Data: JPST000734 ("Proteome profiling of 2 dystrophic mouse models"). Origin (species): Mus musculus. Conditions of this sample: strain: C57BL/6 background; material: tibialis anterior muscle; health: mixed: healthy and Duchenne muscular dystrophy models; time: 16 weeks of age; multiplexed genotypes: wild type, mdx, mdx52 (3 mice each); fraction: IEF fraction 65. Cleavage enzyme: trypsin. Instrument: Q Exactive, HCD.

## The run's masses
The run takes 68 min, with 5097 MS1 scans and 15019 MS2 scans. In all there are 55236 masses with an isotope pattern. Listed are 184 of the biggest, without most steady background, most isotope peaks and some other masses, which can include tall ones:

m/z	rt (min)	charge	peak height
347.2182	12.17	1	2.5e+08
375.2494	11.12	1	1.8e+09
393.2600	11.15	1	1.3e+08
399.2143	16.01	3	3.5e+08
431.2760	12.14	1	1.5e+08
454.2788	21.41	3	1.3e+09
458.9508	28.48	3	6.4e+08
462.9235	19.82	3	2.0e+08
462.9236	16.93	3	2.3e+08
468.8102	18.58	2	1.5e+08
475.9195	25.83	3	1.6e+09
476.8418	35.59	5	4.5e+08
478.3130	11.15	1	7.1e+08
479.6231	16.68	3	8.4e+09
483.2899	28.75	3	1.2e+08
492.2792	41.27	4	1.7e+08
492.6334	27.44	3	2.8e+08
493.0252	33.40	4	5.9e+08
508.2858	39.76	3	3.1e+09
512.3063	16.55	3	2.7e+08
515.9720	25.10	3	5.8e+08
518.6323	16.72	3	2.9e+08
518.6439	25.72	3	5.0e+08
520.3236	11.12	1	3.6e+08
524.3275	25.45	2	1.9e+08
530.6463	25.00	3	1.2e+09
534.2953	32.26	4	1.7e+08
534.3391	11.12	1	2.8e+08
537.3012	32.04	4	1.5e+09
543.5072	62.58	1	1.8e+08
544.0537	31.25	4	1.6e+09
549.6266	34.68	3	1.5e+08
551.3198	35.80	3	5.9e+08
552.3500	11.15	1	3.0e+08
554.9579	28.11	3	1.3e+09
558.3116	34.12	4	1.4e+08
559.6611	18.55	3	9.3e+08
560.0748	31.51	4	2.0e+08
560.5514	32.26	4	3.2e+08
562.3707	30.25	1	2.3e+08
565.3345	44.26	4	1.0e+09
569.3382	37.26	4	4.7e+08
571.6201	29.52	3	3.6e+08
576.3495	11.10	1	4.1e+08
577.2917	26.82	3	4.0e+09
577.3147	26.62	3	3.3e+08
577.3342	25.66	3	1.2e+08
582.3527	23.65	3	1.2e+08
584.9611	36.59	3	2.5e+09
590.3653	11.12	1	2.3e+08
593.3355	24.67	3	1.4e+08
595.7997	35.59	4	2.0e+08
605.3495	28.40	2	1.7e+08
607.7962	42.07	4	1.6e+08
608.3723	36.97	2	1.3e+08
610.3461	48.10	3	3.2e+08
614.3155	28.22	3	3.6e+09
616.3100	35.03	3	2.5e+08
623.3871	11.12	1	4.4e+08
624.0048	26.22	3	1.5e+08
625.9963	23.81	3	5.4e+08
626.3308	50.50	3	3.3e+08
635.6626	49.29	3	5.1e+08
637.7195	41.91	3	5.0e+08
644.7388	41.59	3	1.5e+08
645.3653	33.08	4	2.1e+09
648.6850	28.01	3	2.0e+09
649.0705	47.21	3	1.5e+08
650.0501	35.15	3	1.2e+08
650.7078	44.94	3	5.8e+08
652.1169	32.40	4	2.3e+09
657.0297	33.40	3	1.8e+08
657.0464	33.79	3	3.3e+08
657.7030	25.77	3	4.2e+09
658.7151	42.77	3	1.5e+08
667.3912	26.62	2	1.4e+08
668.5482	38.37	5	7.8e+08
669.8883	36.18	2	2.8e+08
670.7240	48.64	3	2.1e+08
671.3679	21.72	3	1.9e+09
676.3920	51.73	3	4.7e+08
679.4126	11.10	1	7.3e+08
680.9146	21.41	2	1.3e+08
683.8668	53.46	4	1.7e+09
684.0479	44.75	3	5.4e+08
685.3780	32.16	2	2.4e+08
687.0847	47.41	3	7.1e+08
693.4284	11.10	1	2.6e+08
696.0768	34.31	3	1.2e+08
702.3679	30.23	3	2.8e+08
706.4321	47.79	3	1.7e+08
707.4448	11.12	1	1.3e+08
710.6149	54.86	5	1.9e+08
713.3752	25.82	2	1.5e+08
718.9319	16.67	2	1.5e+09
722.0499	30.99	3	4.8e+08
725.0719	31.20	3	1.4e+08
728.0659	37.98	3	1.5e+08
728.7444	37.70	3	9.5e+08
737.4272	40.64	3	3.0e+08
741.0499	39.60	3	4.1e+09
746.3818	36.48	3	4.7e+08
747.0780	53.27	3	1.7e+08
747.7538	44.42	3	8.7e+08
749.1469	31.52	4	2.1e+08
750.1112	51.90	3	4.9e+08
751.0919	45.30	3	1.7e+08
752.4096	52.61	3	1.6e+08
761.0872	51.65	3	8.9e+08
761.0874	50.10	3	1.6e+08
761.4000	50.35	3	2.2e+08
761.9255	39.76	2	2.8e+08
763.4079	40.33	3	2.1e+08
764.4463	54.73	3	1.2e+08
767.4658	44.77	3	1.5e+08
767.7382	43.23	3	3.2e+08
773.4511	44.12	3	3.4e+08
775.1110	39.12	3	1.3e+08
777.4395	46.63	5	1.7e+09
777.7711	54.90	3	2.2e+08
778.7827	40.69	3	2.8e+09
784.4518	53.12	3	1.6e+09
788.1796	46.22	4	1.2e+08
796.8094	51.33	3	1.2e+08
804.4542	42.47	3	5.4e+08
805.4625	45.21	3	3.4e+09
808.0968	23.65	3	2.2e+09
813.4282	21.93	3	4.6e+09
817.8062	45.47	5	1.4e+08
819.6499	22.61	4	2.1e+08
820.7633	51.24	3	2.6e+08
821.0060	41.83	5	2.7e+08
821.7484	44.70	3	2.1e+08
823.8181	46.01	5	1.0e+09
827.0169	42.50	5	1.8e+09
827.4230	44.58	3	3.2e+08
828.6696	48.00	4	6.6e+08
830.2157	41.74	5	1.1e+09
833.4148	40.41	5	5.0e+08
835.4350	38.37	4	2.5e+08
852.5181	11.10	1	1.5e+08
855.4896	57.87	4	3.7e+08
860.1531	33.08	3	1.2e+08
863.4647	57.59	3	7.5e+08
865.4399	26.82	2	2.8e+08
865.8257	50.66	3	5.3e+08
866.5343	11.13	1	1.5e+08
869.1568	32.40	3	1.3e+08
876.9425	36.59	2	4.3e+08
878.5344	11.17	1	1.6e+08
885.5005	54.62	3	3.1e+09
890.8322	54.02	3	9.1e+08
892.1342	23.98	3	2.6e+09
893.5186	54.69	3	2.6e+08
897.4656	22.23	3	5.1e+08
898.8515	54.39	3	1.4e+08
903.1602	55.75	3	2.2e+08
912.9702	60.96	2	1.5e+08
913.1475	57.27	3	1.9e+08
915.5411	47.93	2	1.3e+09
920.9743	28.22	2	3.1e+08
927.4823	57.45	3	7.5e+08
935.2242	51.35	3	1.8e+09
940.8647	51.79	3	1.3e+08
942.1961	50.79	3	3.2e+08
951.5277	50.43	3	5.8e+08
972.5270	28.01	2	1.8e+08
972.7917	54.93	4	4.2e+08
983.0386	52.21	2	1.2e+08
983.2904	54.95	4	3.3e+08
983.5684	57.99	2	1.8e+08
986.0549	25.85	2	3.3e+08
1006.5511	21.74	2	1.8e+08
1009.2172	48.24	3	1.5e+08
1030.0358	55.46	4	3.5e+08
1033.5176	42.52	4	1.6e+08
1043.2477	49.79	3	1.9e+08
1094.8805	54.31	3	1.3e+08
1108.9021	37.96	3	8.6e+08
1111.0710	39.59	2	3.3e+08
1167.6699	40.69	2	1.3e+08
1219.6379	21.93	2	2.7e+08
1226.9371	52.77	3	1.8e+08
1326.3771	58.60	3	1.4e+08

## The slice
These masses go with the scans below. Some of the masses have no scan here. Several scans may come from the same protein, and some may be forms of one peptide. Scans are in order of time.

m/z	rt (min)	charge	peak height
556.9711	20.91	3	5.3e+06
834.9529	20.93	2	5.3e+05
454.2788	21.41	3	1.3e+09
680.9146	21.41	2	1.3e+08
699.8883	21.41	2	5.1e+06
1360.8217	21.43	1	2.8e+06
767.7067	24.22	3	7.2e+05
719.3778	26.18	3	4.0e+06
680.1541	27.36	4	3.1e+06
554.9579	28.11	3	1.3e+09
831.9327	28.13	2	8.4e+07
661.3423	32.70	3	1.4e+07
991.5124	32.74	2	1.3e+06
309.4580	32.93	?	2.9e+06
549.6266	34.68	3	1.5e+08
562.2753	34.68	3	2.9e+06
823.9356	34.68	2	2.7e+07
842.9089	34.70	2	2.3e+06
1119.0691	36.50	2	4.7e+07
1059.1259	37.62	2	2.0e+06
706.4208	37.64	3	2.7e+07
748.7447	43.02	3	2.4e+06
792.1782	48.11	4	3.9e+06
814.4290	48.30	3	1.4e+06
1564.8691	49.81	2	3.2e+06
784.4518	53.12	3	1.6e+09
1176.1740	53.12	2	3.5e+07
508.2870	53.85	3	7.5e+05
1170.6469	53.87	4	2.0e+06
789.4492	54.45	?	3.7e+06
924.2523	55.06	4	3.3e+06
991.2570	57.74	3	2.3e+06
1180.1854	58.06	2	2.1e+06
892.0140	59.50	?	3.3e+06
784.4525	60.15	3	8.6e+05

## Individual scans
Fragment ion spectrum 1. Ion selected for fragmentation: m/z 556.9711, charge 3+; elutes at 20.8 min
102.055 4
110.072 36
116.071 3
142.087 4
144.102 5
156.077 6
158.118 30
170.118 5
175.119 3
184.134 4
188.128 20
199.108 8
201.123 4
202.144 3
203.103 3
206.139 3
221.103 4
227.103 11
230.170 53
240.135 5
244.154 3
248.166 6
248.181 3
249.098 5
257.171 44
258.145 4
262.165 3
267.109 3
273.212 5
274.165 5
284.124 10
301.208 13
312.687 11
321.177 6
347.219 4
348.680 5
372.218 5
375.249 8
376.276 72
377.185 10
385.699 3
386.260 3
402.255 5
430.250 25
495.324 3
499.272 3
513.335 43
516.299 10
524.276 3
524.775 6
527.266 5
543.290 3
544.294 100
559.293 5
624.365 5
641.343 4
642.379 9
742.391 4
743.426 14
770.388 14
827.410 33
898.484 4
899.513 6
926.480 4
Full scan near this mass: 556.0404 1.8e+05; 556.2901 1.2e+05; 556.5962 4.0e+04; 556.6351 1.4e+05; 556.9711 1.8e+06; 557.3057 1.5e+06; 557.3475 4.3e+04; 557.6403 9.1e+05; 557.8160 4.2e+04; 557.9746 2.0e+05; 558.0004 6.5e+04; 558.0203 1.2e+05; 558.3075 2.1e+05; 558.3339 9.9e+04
Peak labels: y1 +K[TMT6plex] (376.276), y2 +H (513.335), y2++ (257.171), y3 +E (642.379), y4 +T (743.426), y4++ (372.218), y6 +GV (899.513), b1 +[TMT6plex]-A (301.208), b2 +E (430.250), b3 +N (544.294), b4 +P (641.343), b5 +E (770.388), b6 +G (827.410), b7 +V (926.480), y2-H2O (495.324), y3-H2O (624.365), y3-H2O++ (312.687), b3-NH3 (527.266), a1 (273.212), a2 (402.255), a3 (516.299), a5 (742.391), a7 (898.484), internal PE-CO (199.108), internal VT (201.123), internal PE (227.103), internal GVT-H2O (240.135), internal EH-H2O (249.098), internal GVT (258.145), internal EH (267.109), internal PEG (284.124), imm. E (102.055), imm. H (110.072), whole tag (230.170)
ID: [TMT6plex]-AENPEGVTEHK[TMT6plex] [99%]
Protein: Titin (Ttn, A2ASS6)

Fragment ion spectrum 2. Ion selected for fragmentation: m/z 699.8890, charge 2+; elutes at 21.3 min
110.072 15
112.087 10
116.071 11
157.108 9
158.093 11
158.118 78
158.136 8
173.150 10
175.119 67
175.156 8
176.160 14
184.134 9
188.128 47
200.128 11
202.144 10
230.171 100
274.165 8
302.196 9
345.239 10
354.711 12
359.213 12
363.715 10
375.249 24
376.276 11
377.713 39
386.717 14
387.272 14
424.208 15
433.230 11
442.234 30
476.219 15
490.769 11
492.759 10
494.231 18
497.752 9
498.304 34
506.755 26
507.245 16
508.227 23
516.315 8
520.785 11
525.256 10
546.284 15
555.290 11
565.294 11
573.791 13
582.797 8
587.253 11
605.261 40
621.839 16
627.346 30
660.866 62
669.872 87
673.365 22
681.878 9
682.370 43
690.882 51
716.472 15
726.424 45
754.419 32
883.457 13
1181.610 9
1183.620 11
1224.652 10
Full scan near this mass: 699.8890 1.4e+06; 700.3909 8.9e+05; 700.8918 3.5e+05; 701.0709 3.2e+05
Peak labels: -
ID: unknown

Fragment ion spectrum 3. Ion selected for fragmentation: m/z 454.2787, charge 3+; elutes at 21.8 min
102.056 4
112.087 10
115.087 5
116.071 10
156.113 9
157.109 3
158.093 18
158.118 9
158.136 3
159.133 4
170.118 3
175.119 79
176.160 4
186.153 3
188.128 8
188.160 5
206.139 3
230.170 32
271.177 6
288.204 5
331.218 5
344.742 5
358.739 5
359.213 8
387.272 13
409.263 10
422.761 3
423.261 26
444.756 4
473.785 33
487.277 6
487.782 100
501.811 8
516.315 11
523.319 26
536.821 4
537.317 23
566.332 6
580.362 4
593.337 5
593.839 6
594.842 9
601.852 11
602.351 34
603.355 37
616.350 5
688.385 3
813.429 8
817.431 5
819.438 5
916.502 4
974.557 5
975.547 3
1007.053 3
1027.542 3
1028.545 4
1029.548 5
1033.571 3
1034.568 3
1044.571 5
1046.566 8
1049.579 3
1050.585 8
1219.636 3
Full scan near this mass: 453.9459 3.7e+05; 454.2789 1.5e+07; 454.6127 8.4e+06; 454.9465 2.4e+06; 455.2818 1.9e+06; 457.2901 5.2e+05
Peak labels: y1 +R (175.119), y2 +I (288.204), y3 +V (387.272), y4 +E (516.315), y6++ +K[TMT6plex]E (501.811), b1 +[TMT6plex]-E (359.213), b2++ +K[TMT6plex] (358.739), b3++ +E (423.261), b4 +E (974.557), b4++ (487.782), b5++ +V (537.317), y1-H2O (157.109), y1-NH3 (158.093), y2-NH3 (271.177), a1 (331.218), internal K[TMT6plex]EE (616.350), imm. E (102.056), imm. R-NH3 (112.087), whole tag (230.170)
ID: [TMT6plex]-EK[TMT6plex]EEVIR [99%]
Protein: Titin (Ttn, A2ASS6)

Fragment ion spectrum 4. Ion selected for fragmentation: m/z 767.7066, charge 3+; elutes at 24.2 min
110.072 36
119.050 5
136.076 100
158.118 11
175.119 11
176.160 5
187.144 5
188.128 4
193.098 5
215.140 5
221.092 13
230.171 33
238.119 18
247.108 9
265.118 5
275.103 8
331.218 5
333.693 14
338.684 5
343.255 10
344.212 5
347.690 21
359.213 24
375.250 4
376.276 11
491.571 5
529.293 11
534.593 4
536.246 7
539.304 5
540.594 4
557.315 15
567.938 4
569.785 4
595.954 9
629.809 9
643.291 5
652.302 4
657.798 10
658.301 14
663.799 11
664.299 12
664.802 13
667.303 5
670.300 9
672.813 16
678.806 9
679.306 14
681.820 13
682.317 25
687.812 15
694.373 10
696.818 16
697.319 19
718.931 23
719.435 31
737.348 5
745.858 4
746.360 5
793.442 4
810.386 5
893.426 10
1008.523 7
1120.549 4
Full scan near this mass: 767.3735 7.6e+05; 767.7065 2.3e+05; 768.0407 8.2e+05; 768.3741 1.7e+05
Peak labels: b1 +[TMT6plex]-E (359.213), b3 +PT (557.315), b4 +H (694.373), b4++ (347.690), b5 +V (793.442), b8++ +EES (569.785), b11++ +HSQ (745.858), y2-H2O (221.092), b3-H2O (539.304), b4-H2O++ (338.684), b8-H2O (1120.549), b11-NH3++ (737.348), a1 (331.218), imm. H (110.072), imm. Y (136.076), whole tag (230.171), b11++ isotope (746.360)
ID: [TMT6plex]-EPTHVEESHSQQTTLEYG [55%]
Protein: Titin (Ttn, A2ASS6), if the peptide is right

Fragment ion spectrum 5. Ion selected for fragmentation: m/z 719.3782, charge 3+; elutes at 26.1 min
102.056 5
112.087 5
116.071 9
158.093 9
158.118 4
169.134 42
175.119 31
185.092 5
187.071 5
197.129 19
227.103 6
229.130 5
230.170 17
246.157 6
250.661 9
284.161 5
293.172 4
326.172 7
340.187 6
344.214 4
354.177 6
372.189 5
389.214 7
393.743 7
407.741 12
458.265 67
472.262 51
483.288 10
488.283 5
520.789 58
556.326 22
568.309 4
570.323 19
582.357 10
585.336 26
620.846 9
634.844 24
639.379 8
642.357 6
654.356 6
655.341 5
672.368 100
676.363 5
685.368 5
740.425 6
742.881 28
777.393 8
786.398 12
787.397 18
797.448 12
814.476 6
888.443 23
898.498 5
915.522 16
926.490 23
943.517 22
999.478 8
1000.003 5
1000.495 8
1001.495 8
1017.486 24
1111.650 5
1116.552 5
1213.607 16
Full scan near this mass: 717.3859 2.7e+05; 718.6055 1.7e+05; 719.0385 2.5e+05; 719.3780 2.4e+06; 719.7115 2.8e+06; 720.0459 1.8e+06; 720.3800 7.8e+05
Peak labels: y1 +R (175.119), y2 +A (246.157), y3 +E[Methyl] (389.214), y4 +V (488.283), y5 +P (585.336), y5++ (293.172), y6 +S (672.368), y7 +D (787.397), y8 +T (888.443), y9 +E (1017.486), y10 +V (1116.552), y11 +P (1213.607), b1 +[TMT6plex]-N (344.214), b2++ +R (250.661), b6 (814.476), b6++ (407.741), b7 +E (943.517), b7++ (472.262), b8++ +P (520.789), b9++ +V (570.323), b10++ +E (634.844), b11++ +T (685.368), b12++ +D (742.881), b13++ +S (786.398), y1-NH3 (158.093), y2-NH3 (229.130), y3-NH3 (372.189), y5-NH3 (568.309), y6-H2O (654.356), y6-NH3 (655.341), y9-H2O (999.478), b2-NH3 (483.288), b3-NH3 (582.357), b4-NH3 (639.379), b5-NH3 (740.425), b6-NH3 (797.448), b7-NH3 (926.490), b11-H2O++ (676.363), b13-H2O++ (777.393), a7 (915.522), internal PV-CO (169.134), internal SP (185.092), internal GE (187.071), internal PV (197.129), internal EP (227.103), internal SPV (284.161), internal EPV (326.172), internal PVE[Methyl] (340.187), imm. E (102.056), imm. R-NH3 (112.087), whole tag (230.170)
ID: [TMT6plex]-NRVGTGEPVETDSPVE[Methyl]AR [90%]
Protein: Titin (Ttn, A2ASS6)

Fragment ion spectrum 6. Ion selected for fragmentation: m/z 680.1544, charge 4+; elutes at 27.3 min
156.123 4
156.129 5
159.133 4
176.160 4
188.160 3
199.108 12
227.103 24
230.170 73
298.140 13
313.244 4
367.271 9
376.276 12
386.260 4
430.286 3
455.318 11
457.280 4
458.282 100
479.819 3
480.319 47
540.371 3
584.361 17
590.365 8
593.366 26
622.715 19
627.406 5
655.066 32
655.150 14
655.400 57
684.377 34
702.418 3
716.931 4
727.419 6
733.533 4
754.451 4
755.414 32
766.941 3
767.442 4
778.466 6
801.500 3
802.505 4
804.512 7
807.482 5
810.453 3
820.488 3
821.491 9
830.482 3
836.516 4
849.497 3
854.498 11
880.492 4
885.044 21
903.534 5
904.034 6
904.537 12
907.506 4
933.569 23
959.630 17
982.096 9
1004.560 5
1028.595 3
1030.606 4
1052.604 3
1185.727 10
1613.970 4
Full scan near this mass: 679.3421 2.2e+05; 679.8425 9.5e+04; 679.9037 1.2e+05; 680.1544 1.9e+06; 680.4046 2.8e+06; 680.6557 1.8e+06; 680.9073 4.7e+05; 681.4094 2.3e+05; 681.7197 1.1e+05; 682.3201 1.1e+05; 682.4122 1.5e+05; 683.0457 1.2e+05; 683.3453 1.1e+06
Peak labels: y1 +K[TMT6plex] (376.276), y2 +K[TMT6plex] (733.533), y2++ (367.271), y4 +PE (959.630), y4++ (480.319), y6 +PE (1185.727), y6++ (593.366), y8++ +K[TMT6plex]E (836.516), y9++ +P (885.044), y9+++ (590.365), y10++ +P (933.569), y10+++ (622.715), y11++ +P (982.096), y11+++ (655.066), b1 +[TMT6plex]-K[Succinyl] (458.282), b3 +PE (684.377), b4 +A (755.414), b8++ (702.418), b9++ +E (766.941), y6-H2O++ (584.361), a1 (430.286), a4 (727.419), internal PE-CO (199.108), internal PE (227.103), internal PEA (298.140), internal PK[TMT6plex] (455.318), internal PPPK[TMT6plex]E (778.466), internal PK[TMT6plex]EPE (810.453), internal PPK[TMT6plex]EPE (907.506), whole tag (230.170), y11+++ isotope (655.400), b9++ isotope (767.442)
ID: [TMT6plex]-K[Succinyl]PEAPPPK[TMT6plex]EPEPEK[TMT6plex]K[TMT6plex] [90%]
Protein: a variant or close relative of Titin (Ttn, A2ASS6)

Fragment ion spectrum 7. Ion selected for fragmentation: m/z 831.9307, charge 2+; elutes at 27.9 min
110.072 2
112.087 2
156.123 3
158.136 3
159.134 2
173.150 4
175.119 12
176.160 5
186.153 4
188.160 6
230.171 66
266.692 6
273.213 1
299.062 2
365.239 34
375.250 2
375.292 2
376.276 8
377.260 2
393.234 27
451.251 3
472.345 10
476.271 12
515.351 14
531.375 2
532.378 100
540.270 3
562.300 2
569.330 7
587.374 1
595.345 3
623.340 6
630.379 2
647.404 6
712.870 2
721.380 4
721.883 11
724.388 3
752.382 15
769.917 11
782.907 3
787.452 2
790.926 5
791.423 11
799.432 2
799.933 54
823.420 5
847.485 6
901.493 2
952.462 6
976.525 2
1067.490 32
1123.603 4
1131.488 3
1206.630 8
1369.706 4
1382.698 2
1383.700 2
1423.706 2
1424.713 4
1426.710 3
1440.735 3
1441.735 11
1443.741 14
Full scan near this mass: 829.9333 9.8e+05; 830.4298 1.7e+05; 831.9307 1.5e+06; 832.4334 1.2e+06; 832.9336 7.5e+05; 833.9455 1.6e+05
Peak labels: y1 +R (175.119), y2 +K[TMT6plex] (532.378), y3 +D (647.404), y5 +AE (847.485), y6 +E (976.525), y7 +F (1123.603), y7++ (562.300), b1 +[TMT6plex]-Y (393.234), b2 +M[Oxidation] (540.270), b7 (1131.488), y2-NH3 (515.351), y3-NH3 (630.379), y8-CH4SO (1206.630), b2-CH4SO (476.271), b3-CH4SO (623.340), b4-CH4SO (752.382), b6-CH4SO (952.462), b7-CH4SO (1067.490), a1 (365.239), prec-CH4SO++ (799.933), prec-NH3++ (823.420), imm. R-NH3 (112.087), whole tag (230.171)
ID: [TMT6plex]-YM[Oxidation]FEAEDK[TMT6plex]R [99%]
Protein: Titin (Ttn, A2ASS6)

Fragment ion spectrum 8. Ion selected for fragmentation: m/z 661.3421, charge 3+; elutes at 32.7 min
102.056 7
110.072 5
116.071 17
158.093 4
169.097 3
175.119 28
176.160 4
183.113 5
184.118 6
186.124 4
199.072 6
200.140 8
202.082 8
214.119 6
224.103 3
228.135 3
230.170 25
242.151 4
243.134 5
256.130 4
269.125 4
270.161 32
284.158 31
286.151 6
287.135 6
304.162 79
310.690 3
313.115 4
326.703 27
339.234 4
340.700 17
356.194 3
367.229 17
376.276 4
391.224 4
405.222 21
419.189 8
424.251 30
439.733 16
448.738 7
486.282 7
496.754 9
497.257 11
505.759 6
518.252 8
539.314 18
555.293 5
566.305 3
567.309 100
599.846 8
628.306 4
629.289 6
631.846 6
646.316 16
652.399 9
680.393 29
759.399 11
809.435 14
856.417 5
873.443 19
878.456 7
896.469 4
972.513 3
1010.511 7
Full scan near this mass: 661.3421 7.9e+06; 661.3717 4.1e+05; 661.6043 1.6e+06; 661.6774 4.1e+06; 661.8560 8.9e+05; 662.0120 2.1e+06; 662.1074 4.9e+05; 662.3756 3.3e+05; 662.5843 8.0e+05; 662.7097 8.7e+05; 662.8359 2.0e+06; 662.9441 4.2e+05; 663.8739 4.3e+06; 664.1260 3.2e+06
Peak labels: y1 +R (175.119), y2 +E (304.162), y3 +D (419.189), y4 +V (518.252), y5 +Q (646.316), y6 +L (759.399), y7 +N (873.443), y8 +V (972.513), b1 +[TMT6plex]-H (367.229), b1++ (184.118), b2 +G (424.251), b3 +E[Methyl] (567.309), b3++ (284.158), b4 +I (680.393), b4++ (340.700), b5 +E (809.435), b5++ (405.222), b6 +S (896.469), b6++ (448.738), b7 +N (1010.511), b7++ (505.759), b8++ +V (555.293), y1-NH3 (158.093), y2-H2O (286.151), y2-NH3 (287.135), y5-H2O (628.306), y5-NH3 (629.289), y7-NH3 (856.417), b6-H2O (878.456), b6-H2O++ (439.733), b7-H2O++ (496.754), a1 (339.234), a3 (539.314), a4 (652.399), internal NV-CO (186.124), internal NL-CO (200.140), internal SN (202.082), internal NV (214.119), internal NL (228.135), internal LQ (242.151), internal IE (243.134), internal NLQ (356.194), imm. E (102.056), imm. H (110.072), whole tag (230.170), b7-H2O++ isotope (497.257)
ID: [TMT6plex]-HGE[Methyl]IESNVNLQVDER [90%]
Protein: Titin (Ttn, A2ASS6)

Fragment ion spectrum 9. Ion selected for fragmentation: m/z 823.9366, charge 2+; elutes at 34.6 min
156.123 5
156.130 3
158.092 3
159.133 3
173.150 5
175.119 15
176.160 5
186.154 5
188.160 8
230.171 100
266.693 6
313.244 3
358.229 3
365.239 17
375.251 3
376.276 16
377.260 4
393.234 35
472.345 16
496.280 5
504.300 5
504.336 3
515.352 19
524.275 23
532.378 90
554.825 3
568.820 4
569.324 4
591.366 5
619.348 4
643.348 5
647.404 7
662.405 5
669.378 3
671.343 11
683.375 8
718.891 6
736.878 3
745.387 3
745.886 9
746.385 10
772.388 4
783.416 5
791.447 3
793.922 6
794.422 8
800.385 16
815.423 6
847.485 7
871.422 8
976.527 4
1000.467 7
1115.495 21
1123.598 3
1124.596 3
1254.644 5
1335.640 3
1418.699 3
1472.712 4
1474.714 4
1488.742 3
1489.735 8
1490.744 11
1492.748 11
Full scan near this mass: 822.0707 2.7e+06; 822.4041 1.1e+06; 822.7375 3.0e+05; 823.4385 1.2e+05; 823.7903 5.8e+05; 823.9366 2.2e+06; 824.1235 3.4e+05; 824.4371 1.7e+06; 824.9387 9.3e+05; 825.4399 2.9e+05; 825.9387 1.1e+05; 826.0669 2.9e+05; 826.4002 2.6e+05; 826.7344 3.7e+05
Relative to scan 7, the neutral mass is about 15.99 Da lighter. Shared peaks include scan 7's b1, y1, y2, y3, y5, y6 and y7. Shifted by that mass: scan 7's b2 to 524.275, b7 to 1115.495.
Peak labels: y1 +R (175.119), y2 +K[TMT6plex] (532.378), y3 +D (647.404), y5 +AE (847.485), y6 +E (976.527), y7 +F (1123.598), y8 +M (1254.644), b1 +[TMT6plex]-Y (393.234), b2 +M (524.275), b3 +F (671.343), b4 +E (800.385), b5 +A (871.422), b6 +E (1000.467), b7 +D (1115.495), b8++ +K[TMT6plex] (736.878), y1-NH3 (158.092), y2-NH3 (515.352), a1 (365.239), a2 (496.280), a3 (643.348), a4 (772.388), prec-NH3++ (815.423), whole tag (230.171), y7 isotope (1124.596)
ID: [TMT6plex]-YMFEAEDK[TMT6plex]R [99%]
Protein: Titin (Ttn, A2ASS6)

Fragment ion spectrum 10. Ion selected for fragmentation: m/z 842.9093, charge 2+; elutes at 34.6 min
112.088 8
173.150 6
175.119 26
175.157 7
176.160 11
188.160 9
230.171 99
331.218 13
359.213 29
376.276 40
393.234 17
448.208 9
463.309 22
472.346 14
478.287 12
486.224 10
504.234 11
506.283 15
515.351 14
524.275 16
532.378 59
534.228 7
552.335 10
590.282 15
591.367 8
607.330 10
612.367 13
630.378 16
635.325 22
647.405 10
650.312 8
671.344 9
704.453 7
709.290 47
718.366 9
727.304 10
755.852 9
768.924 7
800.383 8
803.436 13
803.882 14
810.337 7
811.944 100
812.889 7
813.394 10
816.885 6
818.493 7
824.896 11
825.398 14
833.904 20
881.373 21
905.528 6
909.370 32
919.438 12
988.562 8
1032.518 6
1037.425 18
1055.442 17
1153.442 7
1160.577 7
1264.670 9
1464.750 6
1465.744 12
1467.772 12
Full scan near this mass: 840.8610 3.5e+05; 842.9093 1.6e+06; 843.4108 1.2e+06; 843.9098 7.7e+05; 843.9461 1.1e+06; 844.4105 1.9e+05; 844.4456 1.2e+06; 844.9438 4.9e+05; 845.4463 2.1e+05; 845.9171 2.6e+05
Compared with scan 9, this peptide measures about 37.95 Da heavier. Recurring here: scan 9's b1, b2, b3, y1, y2 and y3. Moved by the same mass, divided by the ion's charge: that scan's b5 to 909.370, b7 to 1153.442, b8++ to 755.852.
Peak labels: y1 +R (175.119), y2 +K[TMT6plex] (532.378), y3 +D (647.405), b1 +[TMT6plex]-Y (393.234), b2 +M (524.275), b3 +F (671.344), b5 +E[Cation:Ca]A (909.370), b7 +ED (1153.442), b8++ +K[TMT6plex] (755.852), y2-NH3 (515.351), y3-NH3 (630.378), a5 (881.373), prec-H2O++ (833.904), imm. R-NH3 (112.088), whole tag (230.171)
ID: [TMT6plex]-YMFEAEDK[TMT6plex]R with a calcium ion in place of two protons (+37.947 Da) (unlocalised) [90%]
Protein: Titin (Ttn, A2ASS6)

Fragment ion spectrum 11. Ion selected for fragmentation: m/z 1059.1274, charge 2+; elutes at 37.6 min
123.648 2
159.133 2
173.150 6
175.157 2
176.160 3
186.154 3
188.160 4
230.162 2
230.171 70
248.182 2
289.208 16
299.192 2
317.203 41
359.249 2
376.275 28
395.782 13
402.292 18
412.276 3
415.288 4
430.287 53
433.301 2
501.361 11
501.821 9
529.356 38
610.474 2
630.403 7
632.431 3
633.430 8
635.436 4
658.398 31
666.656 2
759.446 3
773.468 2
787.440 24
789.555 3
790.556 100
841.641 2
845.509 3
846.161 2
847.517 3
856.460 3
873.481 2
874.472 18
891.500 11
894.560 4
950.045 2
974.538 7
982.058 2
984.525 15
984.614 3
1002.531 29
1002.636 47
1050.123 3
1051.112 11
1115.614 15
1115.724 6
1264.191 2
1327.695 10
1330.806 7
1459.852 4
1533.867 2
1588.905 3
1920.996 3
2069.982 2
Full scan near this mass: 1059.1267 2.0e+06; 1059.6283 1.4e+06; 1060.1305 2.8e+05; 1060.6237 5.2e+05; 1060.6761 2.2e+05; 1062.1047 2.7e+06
Peak labels: y1 +K[TMT6plex] (376.275), y3 +GK[TMT6plex] (790.556), y5 +PD (1002.636), y6 +L (1115.724), y8 +SQ (1330.806), y9 +E (1459.852), y10 +E (1588.905), b1 +[TMT6plex]-S (317.203), b2 +L (430.287), b3 +V (529.356), b4 +E (658.398), b5 +E (787.440), b6 +S (874.472), b7 +Q (1002.531), b8 +L (1115.614), b10 +PD (1327.695), y1-NH3 (359.249), b2-H2O (412.276), b6-H2O (856.460), b7-H2O (984.525), a1 (289.208), a2 (402.292), a3 (501.361), a4 (630.403), a5 (759.446), a7 (974.538), prec-H2O++ (1050.123), internal GK[TMT6plex] (415.288), whole tag (230.171)
ID: [TMT6plex]-SLVEESQLPDGK[TMT6plex]K[TMT6plex] [98%]
Protein: Titin (Ttn, A2ASS6)

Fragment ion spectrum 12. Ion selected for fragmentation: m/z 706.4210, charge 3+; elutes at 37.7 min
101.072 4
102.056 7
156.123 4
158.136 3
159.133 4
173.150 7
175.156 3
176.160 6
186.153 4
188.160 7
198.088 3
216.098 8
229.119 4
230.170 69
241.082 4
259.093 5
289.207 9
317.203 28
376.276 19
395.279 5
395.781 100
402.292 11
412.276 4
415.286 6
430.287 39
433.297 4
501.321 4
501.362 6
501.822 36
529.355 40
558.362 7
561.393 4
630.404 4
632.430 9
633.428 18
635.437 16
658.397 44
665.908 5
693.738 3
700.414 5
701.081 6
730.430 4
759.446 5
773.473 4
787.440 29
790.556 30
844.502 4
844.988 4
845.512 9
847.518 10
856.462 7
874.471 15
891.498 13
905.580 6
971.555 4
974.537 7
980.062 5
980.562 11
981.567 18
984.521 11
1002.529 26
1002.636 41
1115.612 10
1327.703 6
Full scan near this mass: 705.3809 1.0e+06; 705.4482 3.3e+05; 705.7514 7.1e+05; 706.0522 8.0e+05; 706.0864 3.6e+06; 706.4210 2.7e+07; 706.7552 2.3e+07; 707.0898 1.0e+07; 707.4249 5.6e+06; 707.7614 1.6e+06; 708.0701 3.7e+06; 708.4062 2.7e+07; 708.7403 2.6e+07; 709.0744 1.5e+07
The same neutral mass as scan 11, in a different charge state and at about the same time. The peaks in common include scan 11's b5, b6, b7, b8, b10, y1, y3 and y5.
Peak labels: y1 +K[TMT6plex] (376.276), y3 +GK[TMT6plex] (790.556), y3++ (395.781), y4 +D (905.580), y5 +P (1002.636), y5++ (501.822), y6++ +L (558.362), y8++ +SQ (665.908), y9++ +E (730.430), b1 +[TMT6plex]-S (317.203), b2 +L (430.287), b3 +V (529.355), b4 +E (658.397), b5 +E (787.440), b6 +S (874.471), b7 +Q (1002.529), b8 +L (1115.612), b10 +PD (1327.703), b2-H2O (412.276), b6-H2O (856.462), b7-H2O (984.521), a1 (289.207), a2 (402.292), a3 (501.362), a4 (630.404), a5 (759.446), a7 (974.537), prec-H2O+++ (700.414), internal SQ-H2O (198.088), internal SQ (216.098), internal VE (229.119), internal EE-H2O (241.082), internal EE (259.093), internal GK[TMT6plex] (415.286), imm. Q (101.072), imm. E (102.056), whole tag (230.170)
ID: [TMT6plex]-SLVEESQLPDGK[TMT6plex]K[TMT6plex] [99%]
Protein: Titin (Ttn, A2ASS6)

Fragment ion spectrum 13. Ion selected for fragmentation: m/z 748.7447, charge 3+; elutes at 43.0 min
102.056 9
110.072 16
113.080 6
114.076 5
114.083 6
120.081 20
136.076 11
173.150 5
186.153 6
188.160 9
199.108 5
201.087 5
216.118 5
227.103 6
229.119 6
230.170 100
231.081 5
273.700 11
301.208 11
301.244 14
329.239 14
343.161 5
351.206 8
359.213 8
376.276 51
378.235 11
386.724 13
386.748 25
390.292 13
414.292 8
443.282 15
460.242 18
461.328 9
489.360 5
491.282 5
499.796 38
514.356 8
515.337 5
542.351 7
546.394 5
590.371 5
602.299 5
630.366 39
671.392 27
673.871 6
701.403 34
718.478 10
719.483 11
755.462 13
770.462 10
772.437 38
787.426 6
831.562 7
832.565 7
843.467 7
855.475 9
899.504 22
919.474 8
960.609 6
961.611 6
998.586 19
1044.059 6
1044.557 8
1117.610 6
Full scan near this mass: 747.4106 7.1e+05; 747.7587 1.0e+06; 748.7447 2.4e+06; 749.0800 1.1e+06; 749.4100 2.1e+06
Peak labels: y1 +K[TMT6plex] (376.276), y2 +R[Methyl] (546.394), y2++ (273.700), y4++ +PE (386.748), y6 +PE (998.586), y6++ (499.796), y11++ (787.426), b1 +[TMT6plex]-V (329.239), b2 +N (443.282), b3 +V (542.351), b4 +E (671.392), b5 +V (770.462), b6 +E (899.504), b8 +FA (1117.610), y4-NH3 (755.462), y4-NH3++ (378.235), y6-NH3++ (491.282), a1 (301.244), a3 (514.356), internal NVE (343.161), imm. E (102.056), imm. F (120.081), whole tag (230.170)
ID: [TMT6plex]-VNVEVEFAEPEPER[Methyl]K[TMT6plex] [75%]; alternatively [TMT6plex]-VNVEVEFAEPEPE[Methyl]RK[TMT6plex] [15%]
Positional isomers that this scan does not fully resolve.
Protein: Titin (Ttn, A2ASS6)

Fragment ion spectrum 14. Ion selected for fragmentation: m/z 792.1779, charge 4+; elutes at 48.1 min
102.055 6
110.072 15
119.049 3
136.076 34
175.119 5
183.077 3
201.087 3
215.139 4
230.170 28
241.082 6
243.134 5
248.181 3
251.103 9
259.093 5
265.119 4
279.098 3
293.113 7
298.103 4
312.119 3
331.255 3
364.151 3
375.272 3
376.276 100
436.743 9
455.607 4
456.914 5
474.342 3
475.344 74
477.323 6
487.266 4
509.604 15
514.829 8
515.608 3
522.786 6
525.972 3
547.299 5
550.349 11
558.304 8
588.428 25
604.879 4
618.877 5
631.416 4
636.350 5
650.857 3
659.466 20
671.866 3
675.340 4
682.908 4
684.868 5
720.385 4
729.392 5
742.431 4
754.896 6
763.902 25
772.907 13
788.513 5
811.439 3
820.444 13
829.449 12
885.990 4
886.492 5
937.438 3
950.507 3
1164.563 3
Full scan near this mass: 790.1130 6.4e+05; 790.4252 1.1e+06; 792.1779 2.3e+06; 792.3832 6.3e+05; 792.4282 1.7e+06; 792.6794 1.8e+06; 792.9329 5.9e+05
Peak labels: y1 +K[TMT6plex] (376.276), y2 +V (475.344), y3 +L (588.428), y4 +A (659.466), y5 +E (788.513), b10++ (729.392), b11++ +S (772.907), b11+++ (515.608), b12++ +L (829.449), b13++ +L (885.990), b14++ +E (950.507), b9-H2O++ (684.868), b10-H2O++ (720.385), b11-H2O++ (763.902), b12-H2O++ (820.444), internal EA-H2O (183.077), internal EA (201.087), internal LE-CO (215.139), internal EE-H2O (241.082), internal LE (243.134), internal DY-CO (251.103), internal EE (259.093), internal YE-CO (265.119), internal DY (279.098), internal YE (293.113), internal YEA (364.151), imm. E (102.055), imm. H (110.072), imm. Y (136.076), whole tag (230.170), b13++ isotope (886.492)
ID: [TMT6plex]-NK[TMT6plex]H[Oxidation]GETSASASLLEEADYEALVK[TMT6plex] [35%]
Protein: Titin (Ttn, A2ASS6), if the peptide is right

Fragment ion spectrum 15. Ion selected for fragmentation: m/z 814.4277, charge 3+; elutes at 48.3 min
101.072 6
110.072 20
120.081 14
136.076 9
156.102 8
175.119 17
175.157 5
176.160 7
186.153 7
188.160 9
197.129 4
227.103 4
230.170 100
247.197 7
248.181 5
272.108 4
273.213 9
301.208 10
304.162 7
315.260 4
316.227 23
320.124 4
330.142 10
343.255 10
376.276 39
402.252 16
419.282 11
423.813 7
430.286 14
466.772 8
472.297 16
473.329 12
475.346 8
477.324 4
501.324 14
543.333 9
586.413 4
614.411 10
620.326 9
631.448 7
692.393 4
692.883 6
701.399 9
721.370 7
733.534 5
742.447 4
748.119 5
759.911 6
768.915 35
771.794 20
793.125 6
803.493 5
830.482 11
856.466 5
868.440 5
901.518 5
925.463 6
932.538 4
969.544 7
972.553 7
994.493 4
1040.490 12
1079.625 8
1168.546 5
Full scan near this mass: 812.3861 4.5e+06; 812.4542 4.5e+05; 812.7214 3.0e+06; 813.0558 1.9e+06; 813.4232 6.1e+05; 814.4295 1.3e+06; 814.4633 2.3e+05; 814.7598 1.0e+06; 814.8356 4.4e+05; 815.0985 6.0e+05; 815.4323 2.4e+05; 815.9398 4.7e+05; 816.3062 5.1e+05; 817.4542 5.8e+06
Peak labels: y1 +K[TMT6plex] (376.276), y2 +V (475.346), y3 +R (631.448), y3++ (316.227), y5 +GD (803.493), y6 +E (932.538), y6++ (466.772), y10++ (701.399), b1 +[TMT6plex]-A (301.208), b2 +T (402.252), b3 +W[Dioxidation] (620.326), b4 +T (721.370), b5 +F (868.440), b6 +G (925.463), b7 +D (1040.490), b8 +Q (1168.546), y10-H2O++ (692.393), y10-NH3++ (692.883), a1 (273.213), internal FGD (320.124), imm. Q (101.072), imm. F (120.081), whole tag (230.170)
ID: [TMT6plex]-ATW[Dioxidation]TFGDQVLEEGDRVK[TMT6plex] [90%]
Protein: Titin (Ttn, A2ASS6)

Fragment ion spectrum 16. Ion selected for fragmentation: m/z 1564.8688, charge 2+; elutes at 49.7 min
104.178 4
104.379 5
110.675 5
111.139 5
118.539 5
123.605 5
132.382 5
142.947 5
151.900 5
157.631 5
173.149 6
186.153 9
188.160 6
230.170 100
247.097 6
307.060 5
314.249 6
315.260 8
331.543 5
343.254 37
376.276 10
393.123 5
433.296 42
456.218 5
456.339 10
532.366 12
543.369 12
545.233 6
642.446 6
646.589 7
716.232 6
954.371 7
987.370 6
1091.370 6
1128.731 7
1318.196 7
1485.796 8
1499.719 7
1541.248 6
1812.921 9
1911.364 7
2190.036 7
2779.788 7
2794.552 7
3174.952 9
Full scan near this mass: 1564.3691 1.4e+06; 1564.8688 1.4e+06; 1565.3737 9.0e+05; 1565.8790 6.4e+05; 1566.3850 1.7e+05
Peak labels: y1 +K[TMT6plex] (376.276), y2 +G (433.296), y3 +V (532.366), b1 +[TMT6plex]-I (343.254), b2 +L (456.339), b3 +S (543.369), b4 +V (642.446), b6 +EK[TMT6plex] (1128.731), a1 (315.260), internal VQNN (456.218), whole tag (230.170)
ID: [TMT6plex]-ILSVEK[TMT6plex]EDAGTYTFQVQNNVGK[TMT6plex] with an M+1 precursor [85%]
Protein: Titin (Ttn, A2ASS6)

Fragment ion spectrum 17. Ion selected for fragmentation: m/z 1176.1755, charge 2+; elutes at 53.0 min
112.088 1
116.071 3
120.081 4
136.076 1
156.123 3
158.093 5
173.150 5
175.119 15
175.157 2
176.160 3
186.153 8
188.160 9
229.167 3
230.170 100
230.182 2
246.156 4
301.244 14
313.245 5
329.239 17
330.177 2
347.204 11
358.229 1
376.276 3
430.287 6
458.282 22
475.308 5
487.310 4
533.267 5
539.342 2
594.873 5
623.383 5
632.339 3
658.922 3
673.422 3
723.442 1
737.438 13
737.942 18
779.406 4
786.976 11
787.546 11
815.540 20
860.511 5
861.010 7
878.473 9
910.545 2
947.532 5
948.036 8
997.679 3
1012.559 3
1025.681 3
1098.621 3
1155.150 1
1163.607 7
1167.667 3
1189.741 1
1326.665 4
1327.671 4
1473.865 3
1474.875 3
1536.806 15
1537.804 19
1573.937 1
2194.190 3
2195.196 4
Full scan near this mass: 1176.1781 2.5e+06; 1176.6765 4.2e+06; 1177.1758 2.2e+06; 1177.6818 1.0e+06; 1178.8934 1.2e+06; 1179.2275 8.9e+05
Peak labels: y1 +R (175.119), y2 +A (246.156), y3 +T (347.204), y5 +GE (533.267), y6 +V (632.339), y7 +F (779.406), y8 +V (878.473), y11 +GVE (1163.607), y12 +Y (1326.665), y14 +PL (1536.806), y15++ +K[TMT6plex] (947.532), b1 +[TMT6plex]-V (329.239), b2 +E (458.282), b3 +K[TMT6plex] (815.540), b5 +PL (1025.681), b9 (1473.865), b9++ (737.438), b10++ +V (786.976), b11++ +F (860.511), y1-NH3 (158.093), y3-NH3 (330.177), a1 (301.244), a2 (430.287), a3 (787.546), a5 (997.679), prec-NH3++ (1167.667), internal EK[TMT6plex] (487.310), imm. R-NH3 (112.088), imm. F (120.081), imm. Y (136.076), whole tag (230.170), b9++ isotope (737.942), b11++ isotope (861.010), y15++ isotope (948.036), y12 isotope (1327.671), b9 isotope (1474.875), y14 isotope (1537.804)
ID: [TMT6plex]-VEK[TMT6plex]PLYGVEVFVGETAR [99%]
Protein: Titin (Ttn, A2ASS6)

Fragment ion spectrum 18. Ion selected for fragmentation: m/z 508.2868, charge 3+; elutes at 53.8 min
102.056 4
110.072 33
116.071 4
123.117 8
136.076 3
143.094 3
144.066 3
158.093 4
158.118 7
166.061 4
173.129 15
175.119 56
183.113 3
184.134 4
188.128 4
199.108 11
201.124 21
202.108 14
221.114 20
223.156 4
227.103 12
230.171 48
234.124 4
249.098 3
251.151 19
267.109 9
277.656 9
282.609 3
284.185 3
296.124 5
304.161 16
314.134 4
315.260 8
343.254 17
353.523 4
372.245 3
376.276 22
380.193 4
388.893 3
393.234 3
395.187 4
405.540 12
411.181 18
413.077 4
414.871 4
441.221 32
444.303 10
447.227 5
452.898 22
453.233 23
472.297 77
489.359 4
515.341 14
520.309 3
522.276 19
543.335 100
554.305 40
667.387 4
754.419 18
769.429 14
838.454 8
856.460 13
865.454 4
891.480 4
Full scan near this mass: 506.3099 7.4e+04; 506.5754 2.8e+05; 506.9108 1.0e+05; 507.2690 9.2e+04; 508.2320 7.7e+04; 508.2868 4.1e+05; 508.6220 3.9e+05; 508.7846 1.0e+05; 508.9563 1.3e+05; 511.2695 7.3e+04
Peak labels: y1 +R (175.119), y2 +E (304.161), y3 +H (441.221), y3++ (221.114), y4 +L (554.305), y4++ (277.656), y5 +I (667.387), y6 +S (754.419), b1 +[TMT6plex]-L (343.254), b2 +E (472.297), b3 +A (543.335), b5 +PE (769.429), b6 +S (856.460), y1-NH3 (158.093), y7-H2O (865.454), b6-H2O (838.454), a1 (315.260), a2 (444.303), a3 (515.341), internal SI-CO (173.129), internal SI-H2O (183.113), internal PE-CO (199.108), internal SI (201.124), internal LH-CO (223.156), internal PE (227.103), internal HE-H2O (249.098), internal LH (251.151), internal HE (267.109), internal PES-H2O (296.124), internal PES (314.134), internal LHE (380.193), imm. E (102.056), imm. H (110.072), whole tag (230.171)
ID: [TMT6plex]-LEAPESILHER [99%]
Protein: Titin (Ttn, A2ASS6)

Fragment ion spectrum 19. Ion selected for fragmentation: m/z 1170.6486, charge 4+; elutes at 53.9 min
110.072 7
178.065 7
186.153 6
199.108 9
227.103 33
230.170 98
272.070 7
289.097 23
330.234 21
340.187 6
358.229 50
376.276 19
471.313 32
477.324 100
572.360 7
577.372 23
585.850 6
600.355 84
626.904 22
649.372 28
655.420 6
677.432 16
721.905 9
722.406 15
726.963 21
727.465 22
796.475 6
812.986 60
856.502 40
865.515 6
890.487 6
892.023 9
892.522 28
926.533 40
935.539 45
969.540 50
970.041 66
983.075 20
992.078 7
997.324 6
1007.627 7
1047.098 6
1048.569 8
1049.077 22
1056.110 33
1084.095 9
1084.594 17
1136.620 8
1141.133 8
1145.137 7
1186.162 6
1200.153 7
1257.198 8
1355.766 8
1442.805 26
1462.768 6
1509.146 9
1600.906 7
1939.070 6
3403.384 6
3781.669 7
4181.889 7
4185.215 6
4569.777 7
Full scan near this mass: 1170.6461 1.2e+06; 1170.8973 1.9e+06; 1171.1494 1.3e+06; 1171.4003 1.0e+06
Peak labels: y1 +K[TMT6plex] (376.276), y2 +T (477.324), y4 +GD (649.372), y7 +WYK[TMT6plex] (1355.766), y8 +S (1442.805), y8++ (721.905), y13++ (969.540), y15++ +GT (1048.569), y16++ +A (1084.095), b1 +[TMT6plex]-Q (358.229), b2 +L (471.313), b3 +E (600.355), b5 +PV (796.475), b6++ +K[TMT6plex] (577.372), b7++ +V (626.904), b8++ +T (677.432), b9++ +V (726.963), b11++ +GD (812.986), b12++ +S (856.502), b13++ +A (892.023), b14++ +S (935.539), b15++ +L (992.078), b16++ +Q (1056.110), b18++ +C[Carbamidomethyl]Q (1200.153), b14-H2O++ (926.533), b15-H2O++ (983.075), b16-H2O++ (1047.098), b33-NH3 (4185.215), a1 (330.234), a3 (572.360), internal TP (199.108), internal EP (227.103), internal QC[Carbamidomethyl] (289.097), internal LEP (340.187), whole tag (230.170), y8++ isotope (722.406), b9++ isotope (727.465), b13++ isotope (892.522), y13++ isotope (970.041), y15++ isotope (1049.077), y16++ isotope (1084.594)
ID: [TMT6plex]-QLEPVK[TMT6plex]VTVGDSASLQC[Carbamidomethyl]QLAGTPEIGVSWYK[TMT6plex]GDTK[TMT6plex] with an M+1 precursor [99%]
Protein: Titin (Ttn, A2ASS6)

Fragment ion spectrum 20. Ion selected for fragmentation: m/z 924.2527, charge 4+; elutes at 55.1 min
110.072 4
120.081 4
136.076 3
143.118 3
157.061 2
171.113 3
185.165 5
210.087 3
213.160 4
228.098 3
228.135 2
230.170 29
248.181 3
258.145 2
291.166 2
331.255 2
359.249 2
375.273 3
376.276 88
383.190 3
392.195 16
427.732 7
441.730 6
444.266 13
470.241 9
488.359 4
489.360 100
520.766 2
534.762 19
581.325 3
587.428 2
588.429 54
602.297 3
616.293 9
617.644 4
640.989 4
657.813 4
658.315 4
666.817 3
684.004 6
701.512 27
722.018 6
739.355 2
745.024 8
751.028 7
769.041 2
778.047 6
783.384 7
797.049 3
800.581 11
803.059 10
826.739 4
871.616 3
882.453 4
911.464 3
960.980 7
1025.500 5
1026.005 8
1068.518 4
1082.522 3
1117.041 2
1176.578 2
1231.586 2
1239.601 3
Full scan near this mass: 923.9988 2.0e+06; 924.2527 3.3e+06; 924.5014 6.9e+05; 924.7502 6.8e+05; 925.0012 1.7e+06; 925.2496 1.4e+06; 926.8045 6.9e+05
Peak labels: y1 +K[TMT6plex] (376.276), y2 +I (489.360), y3 +V (588.429), y4 +L (701.512), y5 +V (800.581), y6 +A (871.616), b2 +[TMT6plex]-VD (444.266), b3 +H (581.325), b3++ (291.166), b5 +SD (783.384), b5++ (392.195), b6 +V (882.453), b6++ (441.730), b7++ +G (470.241), b8 +E (1068.518), b8++ (534.762), b9 +Y (1231.586), b9++ (616.293), b10++ +T (666.817), b13++ +C[Carbamidomethyl]K[TMT6plex]A (960.980), b13+++ (640.989), b14++ +E (1025.500), b14+++ (684.004), b15++ +N (1082.522), b15+++ (722.018), b16+++ +S (751.028), b18+++ +VG (803.059), b19++ +A (1239.601), b19+++ (826.739), y1-NH3 (359.249), b5-H2O++ (383.190), b10-H2O++ (657.813), b16-H2O++ (1117.041), internal AV-CO (143.118), internal AV (171.113), internal VL-CO (185.165), internal VL (213.160), internal VGA (228.135), internal VAS (258.145), imm. H (110.072), imm. Y (136.076), whole tag (230.170), b10-H2O++ isotope (658.315), b14++ isotope (1026.005)
ID: [TMT6plex]-VDHSDVGEYTC[Carbamidomethyl]K[TMT6plex]AENSVGAVASSAVLVIK[TMT6plex] with an M+1 precursor [99%]
Protein: Titin (Ttn, A2ASS6)

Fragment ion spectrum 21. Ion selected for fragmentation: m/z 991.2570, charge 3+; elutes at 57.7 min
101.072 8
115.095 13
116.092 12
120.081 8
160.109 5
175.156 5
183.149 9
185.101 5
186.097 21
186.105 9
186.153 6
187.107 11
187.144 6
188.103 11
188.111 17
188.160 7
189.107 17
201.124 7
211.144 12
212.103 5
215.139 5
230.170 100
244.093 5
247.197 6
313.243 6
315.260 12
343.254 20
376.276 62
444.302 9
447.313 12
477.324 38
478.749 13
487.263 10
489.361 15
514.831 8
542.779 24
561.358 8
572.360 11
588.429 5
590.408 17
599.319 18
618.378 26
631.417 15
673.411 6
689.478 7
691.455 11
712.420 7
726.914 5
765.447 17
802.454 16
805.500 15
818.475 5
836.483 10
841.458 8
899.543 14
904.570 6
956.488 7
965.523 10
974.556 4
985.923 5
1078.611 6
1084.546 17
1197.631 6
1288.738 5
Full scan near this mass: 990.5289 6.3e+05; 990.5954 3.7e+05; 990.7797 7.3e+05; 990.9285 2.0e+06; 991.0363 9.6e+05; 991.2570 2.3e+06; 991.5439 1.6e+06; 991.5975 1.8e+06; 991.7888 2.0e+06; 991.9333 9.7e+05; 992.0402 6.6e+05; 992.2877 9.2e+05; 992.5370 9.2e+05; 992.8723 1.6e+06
Peak labels: y1 +K[TMT6plex] (376.276), y2 +L (489.361), y3 +V (588.429), y4 +T (689.478), b1 +[TMT6plex]-L (343.254), b2 +T (444.302), b3 +Q (572.360), b4 +T (673.411), b5 +E (802.454), b12++ (899.543), a1 (315.260), imm. Q (101.072), whole tag (230.170)
ID: [TMT6plex]-LTQTEPVTLIK[TMT6plex]DIEN[Deamidated]QTVLK[TMT6plex] [40%]; alternatively [TMT6plex]-LTQTEPVTLIK[TMT6plex]DIENQTVLK[TMT6plex] with an M+1 precursor [25%]; alternatively [TMT6plex]-LTQTEPVTLIK[TMT6plex]DIENQ[Deamidated]TVLK[TMT6plex] [20%]
The extra dalton could be deamidation or an isotope peak.
Protein: Titin (Ttn, A2ASS6)

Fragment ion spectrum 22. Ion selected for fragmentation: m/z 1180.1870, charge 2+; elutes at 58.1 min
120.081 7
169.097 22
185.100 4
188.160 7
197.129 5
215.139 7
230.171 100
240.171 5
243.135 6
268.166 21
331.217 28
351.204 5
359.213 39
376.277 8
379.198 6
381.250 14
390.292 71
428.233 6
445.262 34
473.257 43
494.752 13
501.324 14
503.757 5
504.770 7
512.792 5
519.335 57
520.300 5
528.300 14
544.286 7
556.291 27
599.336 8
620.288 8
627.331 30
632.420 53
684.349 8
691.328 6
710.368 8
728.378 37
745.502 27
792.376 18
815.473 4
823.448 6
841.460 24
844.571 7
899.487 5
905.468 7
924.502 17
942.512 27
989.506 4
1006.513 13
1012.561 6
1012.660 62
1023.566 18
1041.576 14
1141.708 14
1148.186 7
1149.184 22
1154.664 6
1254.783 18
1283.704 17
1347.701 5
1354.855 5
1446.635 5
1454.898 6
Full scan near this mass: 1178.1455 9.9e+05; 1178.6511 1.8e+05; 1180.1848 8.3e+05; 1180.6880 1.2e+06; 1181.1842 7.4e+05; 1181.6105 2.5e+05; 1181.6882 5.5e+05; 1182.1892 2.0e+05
Peak labels: y1 +K[TMT6plex] (376.277), y2 +E[Methyl] (519.335), y3 +I (632.420), y4 +I (745.502), y5 +V (844.571), y7 +PA (1012.660), y8 +E (1141.708), y9 +L (1254.783), y11 +TV (1454.898), b1 +[TMT6plex]-E (359.213), b2 +N (473.257), b3 +M[Oxidation] (620.288), b4 +A (691.328), b5 +T (792.376), b6 +L (905.468), b7 +T (1006.513), b10 +VLE (1347.701), y2-H2O (501.324), b3-CH4SO (556.291), b4-CH4SO (627.331), b5-CH4SO (728.378), b6-CH4SO (841.460), b7-CH4SO (942.512), b8-CH4SO (1041.576), b9-CH4SO (1154.664), b10-CH4SO (1283.704), a1 (331.217), a2 (445.262), prec-CH4SO++ (1148.186), internal PA (169.097), internal TL-H2O (197.129), internal TL (215.139), internal LE (243.135), internal PAV (268.166), internal PAVI (381.250), whole tag (230.171)
ID: [TMT6plex]-ENM[Oxidation]ATLTVLEPAVIIE[Methyl]K[TMT6plex] [90%]
Protein: Titin (Ttn, A2ASS6)

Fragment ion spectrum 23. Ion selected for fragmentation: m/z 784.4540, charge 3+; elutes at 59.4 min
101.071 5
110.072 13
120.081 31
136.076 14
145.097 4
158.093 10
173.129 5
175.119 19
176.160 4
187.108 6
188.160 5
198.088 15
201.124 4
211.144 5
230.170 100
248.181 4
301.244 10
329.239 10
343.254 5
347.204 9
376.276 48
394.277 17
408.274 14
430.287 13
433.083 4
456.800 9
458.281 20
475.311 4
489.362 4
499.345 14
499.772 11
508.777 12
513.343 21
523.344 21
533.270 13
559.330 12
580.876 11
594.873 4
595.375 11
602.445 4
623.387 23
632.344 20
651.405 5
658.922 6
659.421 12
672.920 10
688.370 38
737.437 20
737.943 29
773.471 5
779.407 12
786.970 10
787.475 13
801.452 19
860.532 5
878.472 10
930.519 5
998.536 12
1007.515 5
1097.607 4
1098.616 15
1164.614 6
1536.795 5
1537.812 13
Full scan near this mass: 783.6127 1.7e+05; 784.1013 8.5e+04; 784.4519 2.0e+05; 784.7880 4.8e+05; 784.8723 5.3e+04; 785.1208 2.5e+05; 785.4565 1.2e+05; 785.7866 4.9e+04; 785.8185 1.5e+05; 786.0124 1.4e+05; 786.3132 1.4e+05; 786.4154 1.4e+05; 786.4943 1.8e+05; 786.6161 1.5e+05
The same neutral mass as scan 17, in a different charge state, but 6 min later. Shared peaks include that scan's b10++, y1, y3, y5, y6, y7, y8 and y14.
Peak labels: y1 +R (175.119), y3 +TA (347.204), y5 +GE (533.270), y6 +V (632.344), y7 +F (779.407), y8 +V (878.472), y9 +E (1007.515), y14 (1536.795), b1 +[TMT6plex]-V (329.239), b2 +E (458.281), b3++ +K[TMT6plex] (408.274), b4++ +P (456.800), b5++ +L (513.343), b6++ +Y (594.873), b7++ +G (623.387), b8++ +V (672.920), b9++ +E (737.437), b10++ +V (786.970), y1-NH3 (158.093), a1 (301.244), a2 (430.287), imm. F (120.081), imm. Y (136.076), whole tag (230.170), b9++ isotope (737.943), b10++ isotope (787.475)
ID: [TMT6plex]-VEK[TMT6plex]PLYGVEVFVGETAR [99%]
Protein: Titin (Ttn, A2ASS6)

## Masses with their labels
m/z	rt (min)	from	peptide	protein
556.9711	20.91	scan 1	[TMT6plex]-AENPEGVTEHK[TMT6plex]	Ttn
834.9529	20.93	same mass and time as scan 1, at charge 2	[TMT6plex]-AENPEGVTEHK[TMT6plex]	Ttn
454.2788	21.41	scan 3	[TMT6plex]-EK[TMT6plex]EEVIR	Ttn
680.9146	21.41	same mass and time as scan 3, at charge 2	[TMT6plex]-EK[TMT6plex]EEVIR	Ttn
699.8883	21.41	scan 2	unassigned	-
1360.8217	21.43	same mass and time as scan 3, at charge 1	[TMT6plex]-EK[TMT6plex]EEVIR	Ttn
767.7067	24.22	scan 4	[TMT6plex]-EPTHVEESHSQQTTLEYG (uncertain)	Ttn, if the peptide is right
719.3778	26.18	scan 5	[TMT6plex]-NRVGTGEPVETDSPVE[Methyl]AR	Ttn
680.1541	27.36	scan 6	[TMT6plex]-K[Succinyl]PEAPPPK[TMT6plex]EPEPEK[TMT6plex]K[TMT6plex]	a variant or close relative of Ttn
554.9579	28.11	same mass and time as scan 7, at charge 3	[TMT6plex]-YM[Oxidation]FEAEDK[TMT6plex]R	Ttn
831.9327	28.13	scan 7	[TMT6plex]-YM[Oxidation]FEAEDK[TMT6plex]R	Ttn
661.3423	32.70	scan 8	[TMT6plex]-HGE[Methyl]IESNVNLQVDER	Ttn
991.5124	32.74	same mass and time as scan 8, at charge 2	[TMT6plex]-HGE[Methyl]IESNVNLQVDER	Ttn
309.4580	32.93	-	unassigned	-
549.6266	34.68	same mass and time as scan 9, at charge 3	[TMT6plex]-YMFEAEDK[TMT6plex]R	Ttn
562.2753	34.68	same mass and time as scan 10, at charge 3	[TMT6plex]-YMFEAEDK[TMT6plex]R plus a calcium ion in place of two protons (+37.947 Da), site not determined	Ttn
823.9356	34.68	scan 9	[TMT6plex]-YMFEAEDK[TMT6plex]R	Ttn
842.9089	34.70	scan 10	[TMT6plex]-YMFEAEDK[TMT6plex]R with a calcium ion in place of two protons (+37.947 Da); the site is not settled	Ttn
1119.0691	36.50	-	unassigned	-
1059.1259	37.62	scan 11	[TMT6plex]-SLVEESQLPDGK[TMT6plex]K[TMT6plex]	Ttn
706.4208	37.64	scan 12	[TMT6plex]-SLVEESQLPDGK[TMT6plex]K[TMT6plex]	Ttn
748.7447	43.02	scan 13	[TMT6plex]-VNVEVEFAEPEPER[Methyl]K[TMT6plex] (site uncertain)	Ttn
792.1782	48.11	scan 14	[TMT6plex]-NK[TMT6plex]H[Oxidation]GETSASASLLEEADYEALVK[TMT6plex] (only a guess)	Ttn, if the peptide is right
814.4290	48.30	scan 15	[TMT6plex]-ATW[Dioxidation]TFGDQVLEEGDRVK[TMT6plex]	Ttn
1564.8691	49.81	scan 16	[TMT6plex]-ILSVEK[TMT6plex]EDAGTYTFQVQNNVGK[TMT6plex] with an M+1 precursor	Ttn
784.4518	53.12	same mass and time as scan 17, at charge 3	[TMT6plex]-VEK[TMT6plex]PLYGVEVFVGETAR	Ttn
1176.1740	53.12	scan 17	[TMT6plex]-VEK[TMT6plex]PLYGVEVFVGETAR	Ttn
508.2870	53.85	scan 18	[TMT6plex]-LEAPESILHER	Ttn
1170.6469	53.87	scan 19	[TMT6plex]-QLEPVK[TMT6plex]VTVGDSASLQC[Carbamidomethyl]QLAGTPEIGVSWYK[TMT6plex]GDTK[TMT6plex] with an M+1 precursor	Ttn
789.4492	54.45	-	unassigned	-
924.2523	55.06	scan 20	[TMT6plex]-VDHSDVGEYTC[Carbamidomethyl]K[TMT6plex]AENSVGAVASSAVLVIK[TMT6plex] with an M+1 precursor	Ttn
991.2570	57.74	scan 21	[TMT6plex]-LTQTEPVTLIK[TMT6plex]DIEN[Deamidated]QTVLK[TMT6plex] (uncertain)	Ttn
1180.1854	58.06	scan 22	[TMT6plex]-ENM[Oxidation]ATLTVLEPAVIIE[Methyl]K[TMT6plex]	Ttn
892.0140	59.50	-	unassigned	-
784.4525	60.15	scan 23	[TMT6plex]-VEK[TMT6plex]PLYGVEVFVGETAR	Ttn

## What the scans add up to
- Scans 1, 3, 5, 6, 7, 8, 9, 10, 11, 12, 13, 15, 16, 17, 18, 19, 20, 21, 22 and 23: 16 peptides of Titin (Ttn, A2ASS6) or of its close relatives. Scans 4 and 14 may belong here too.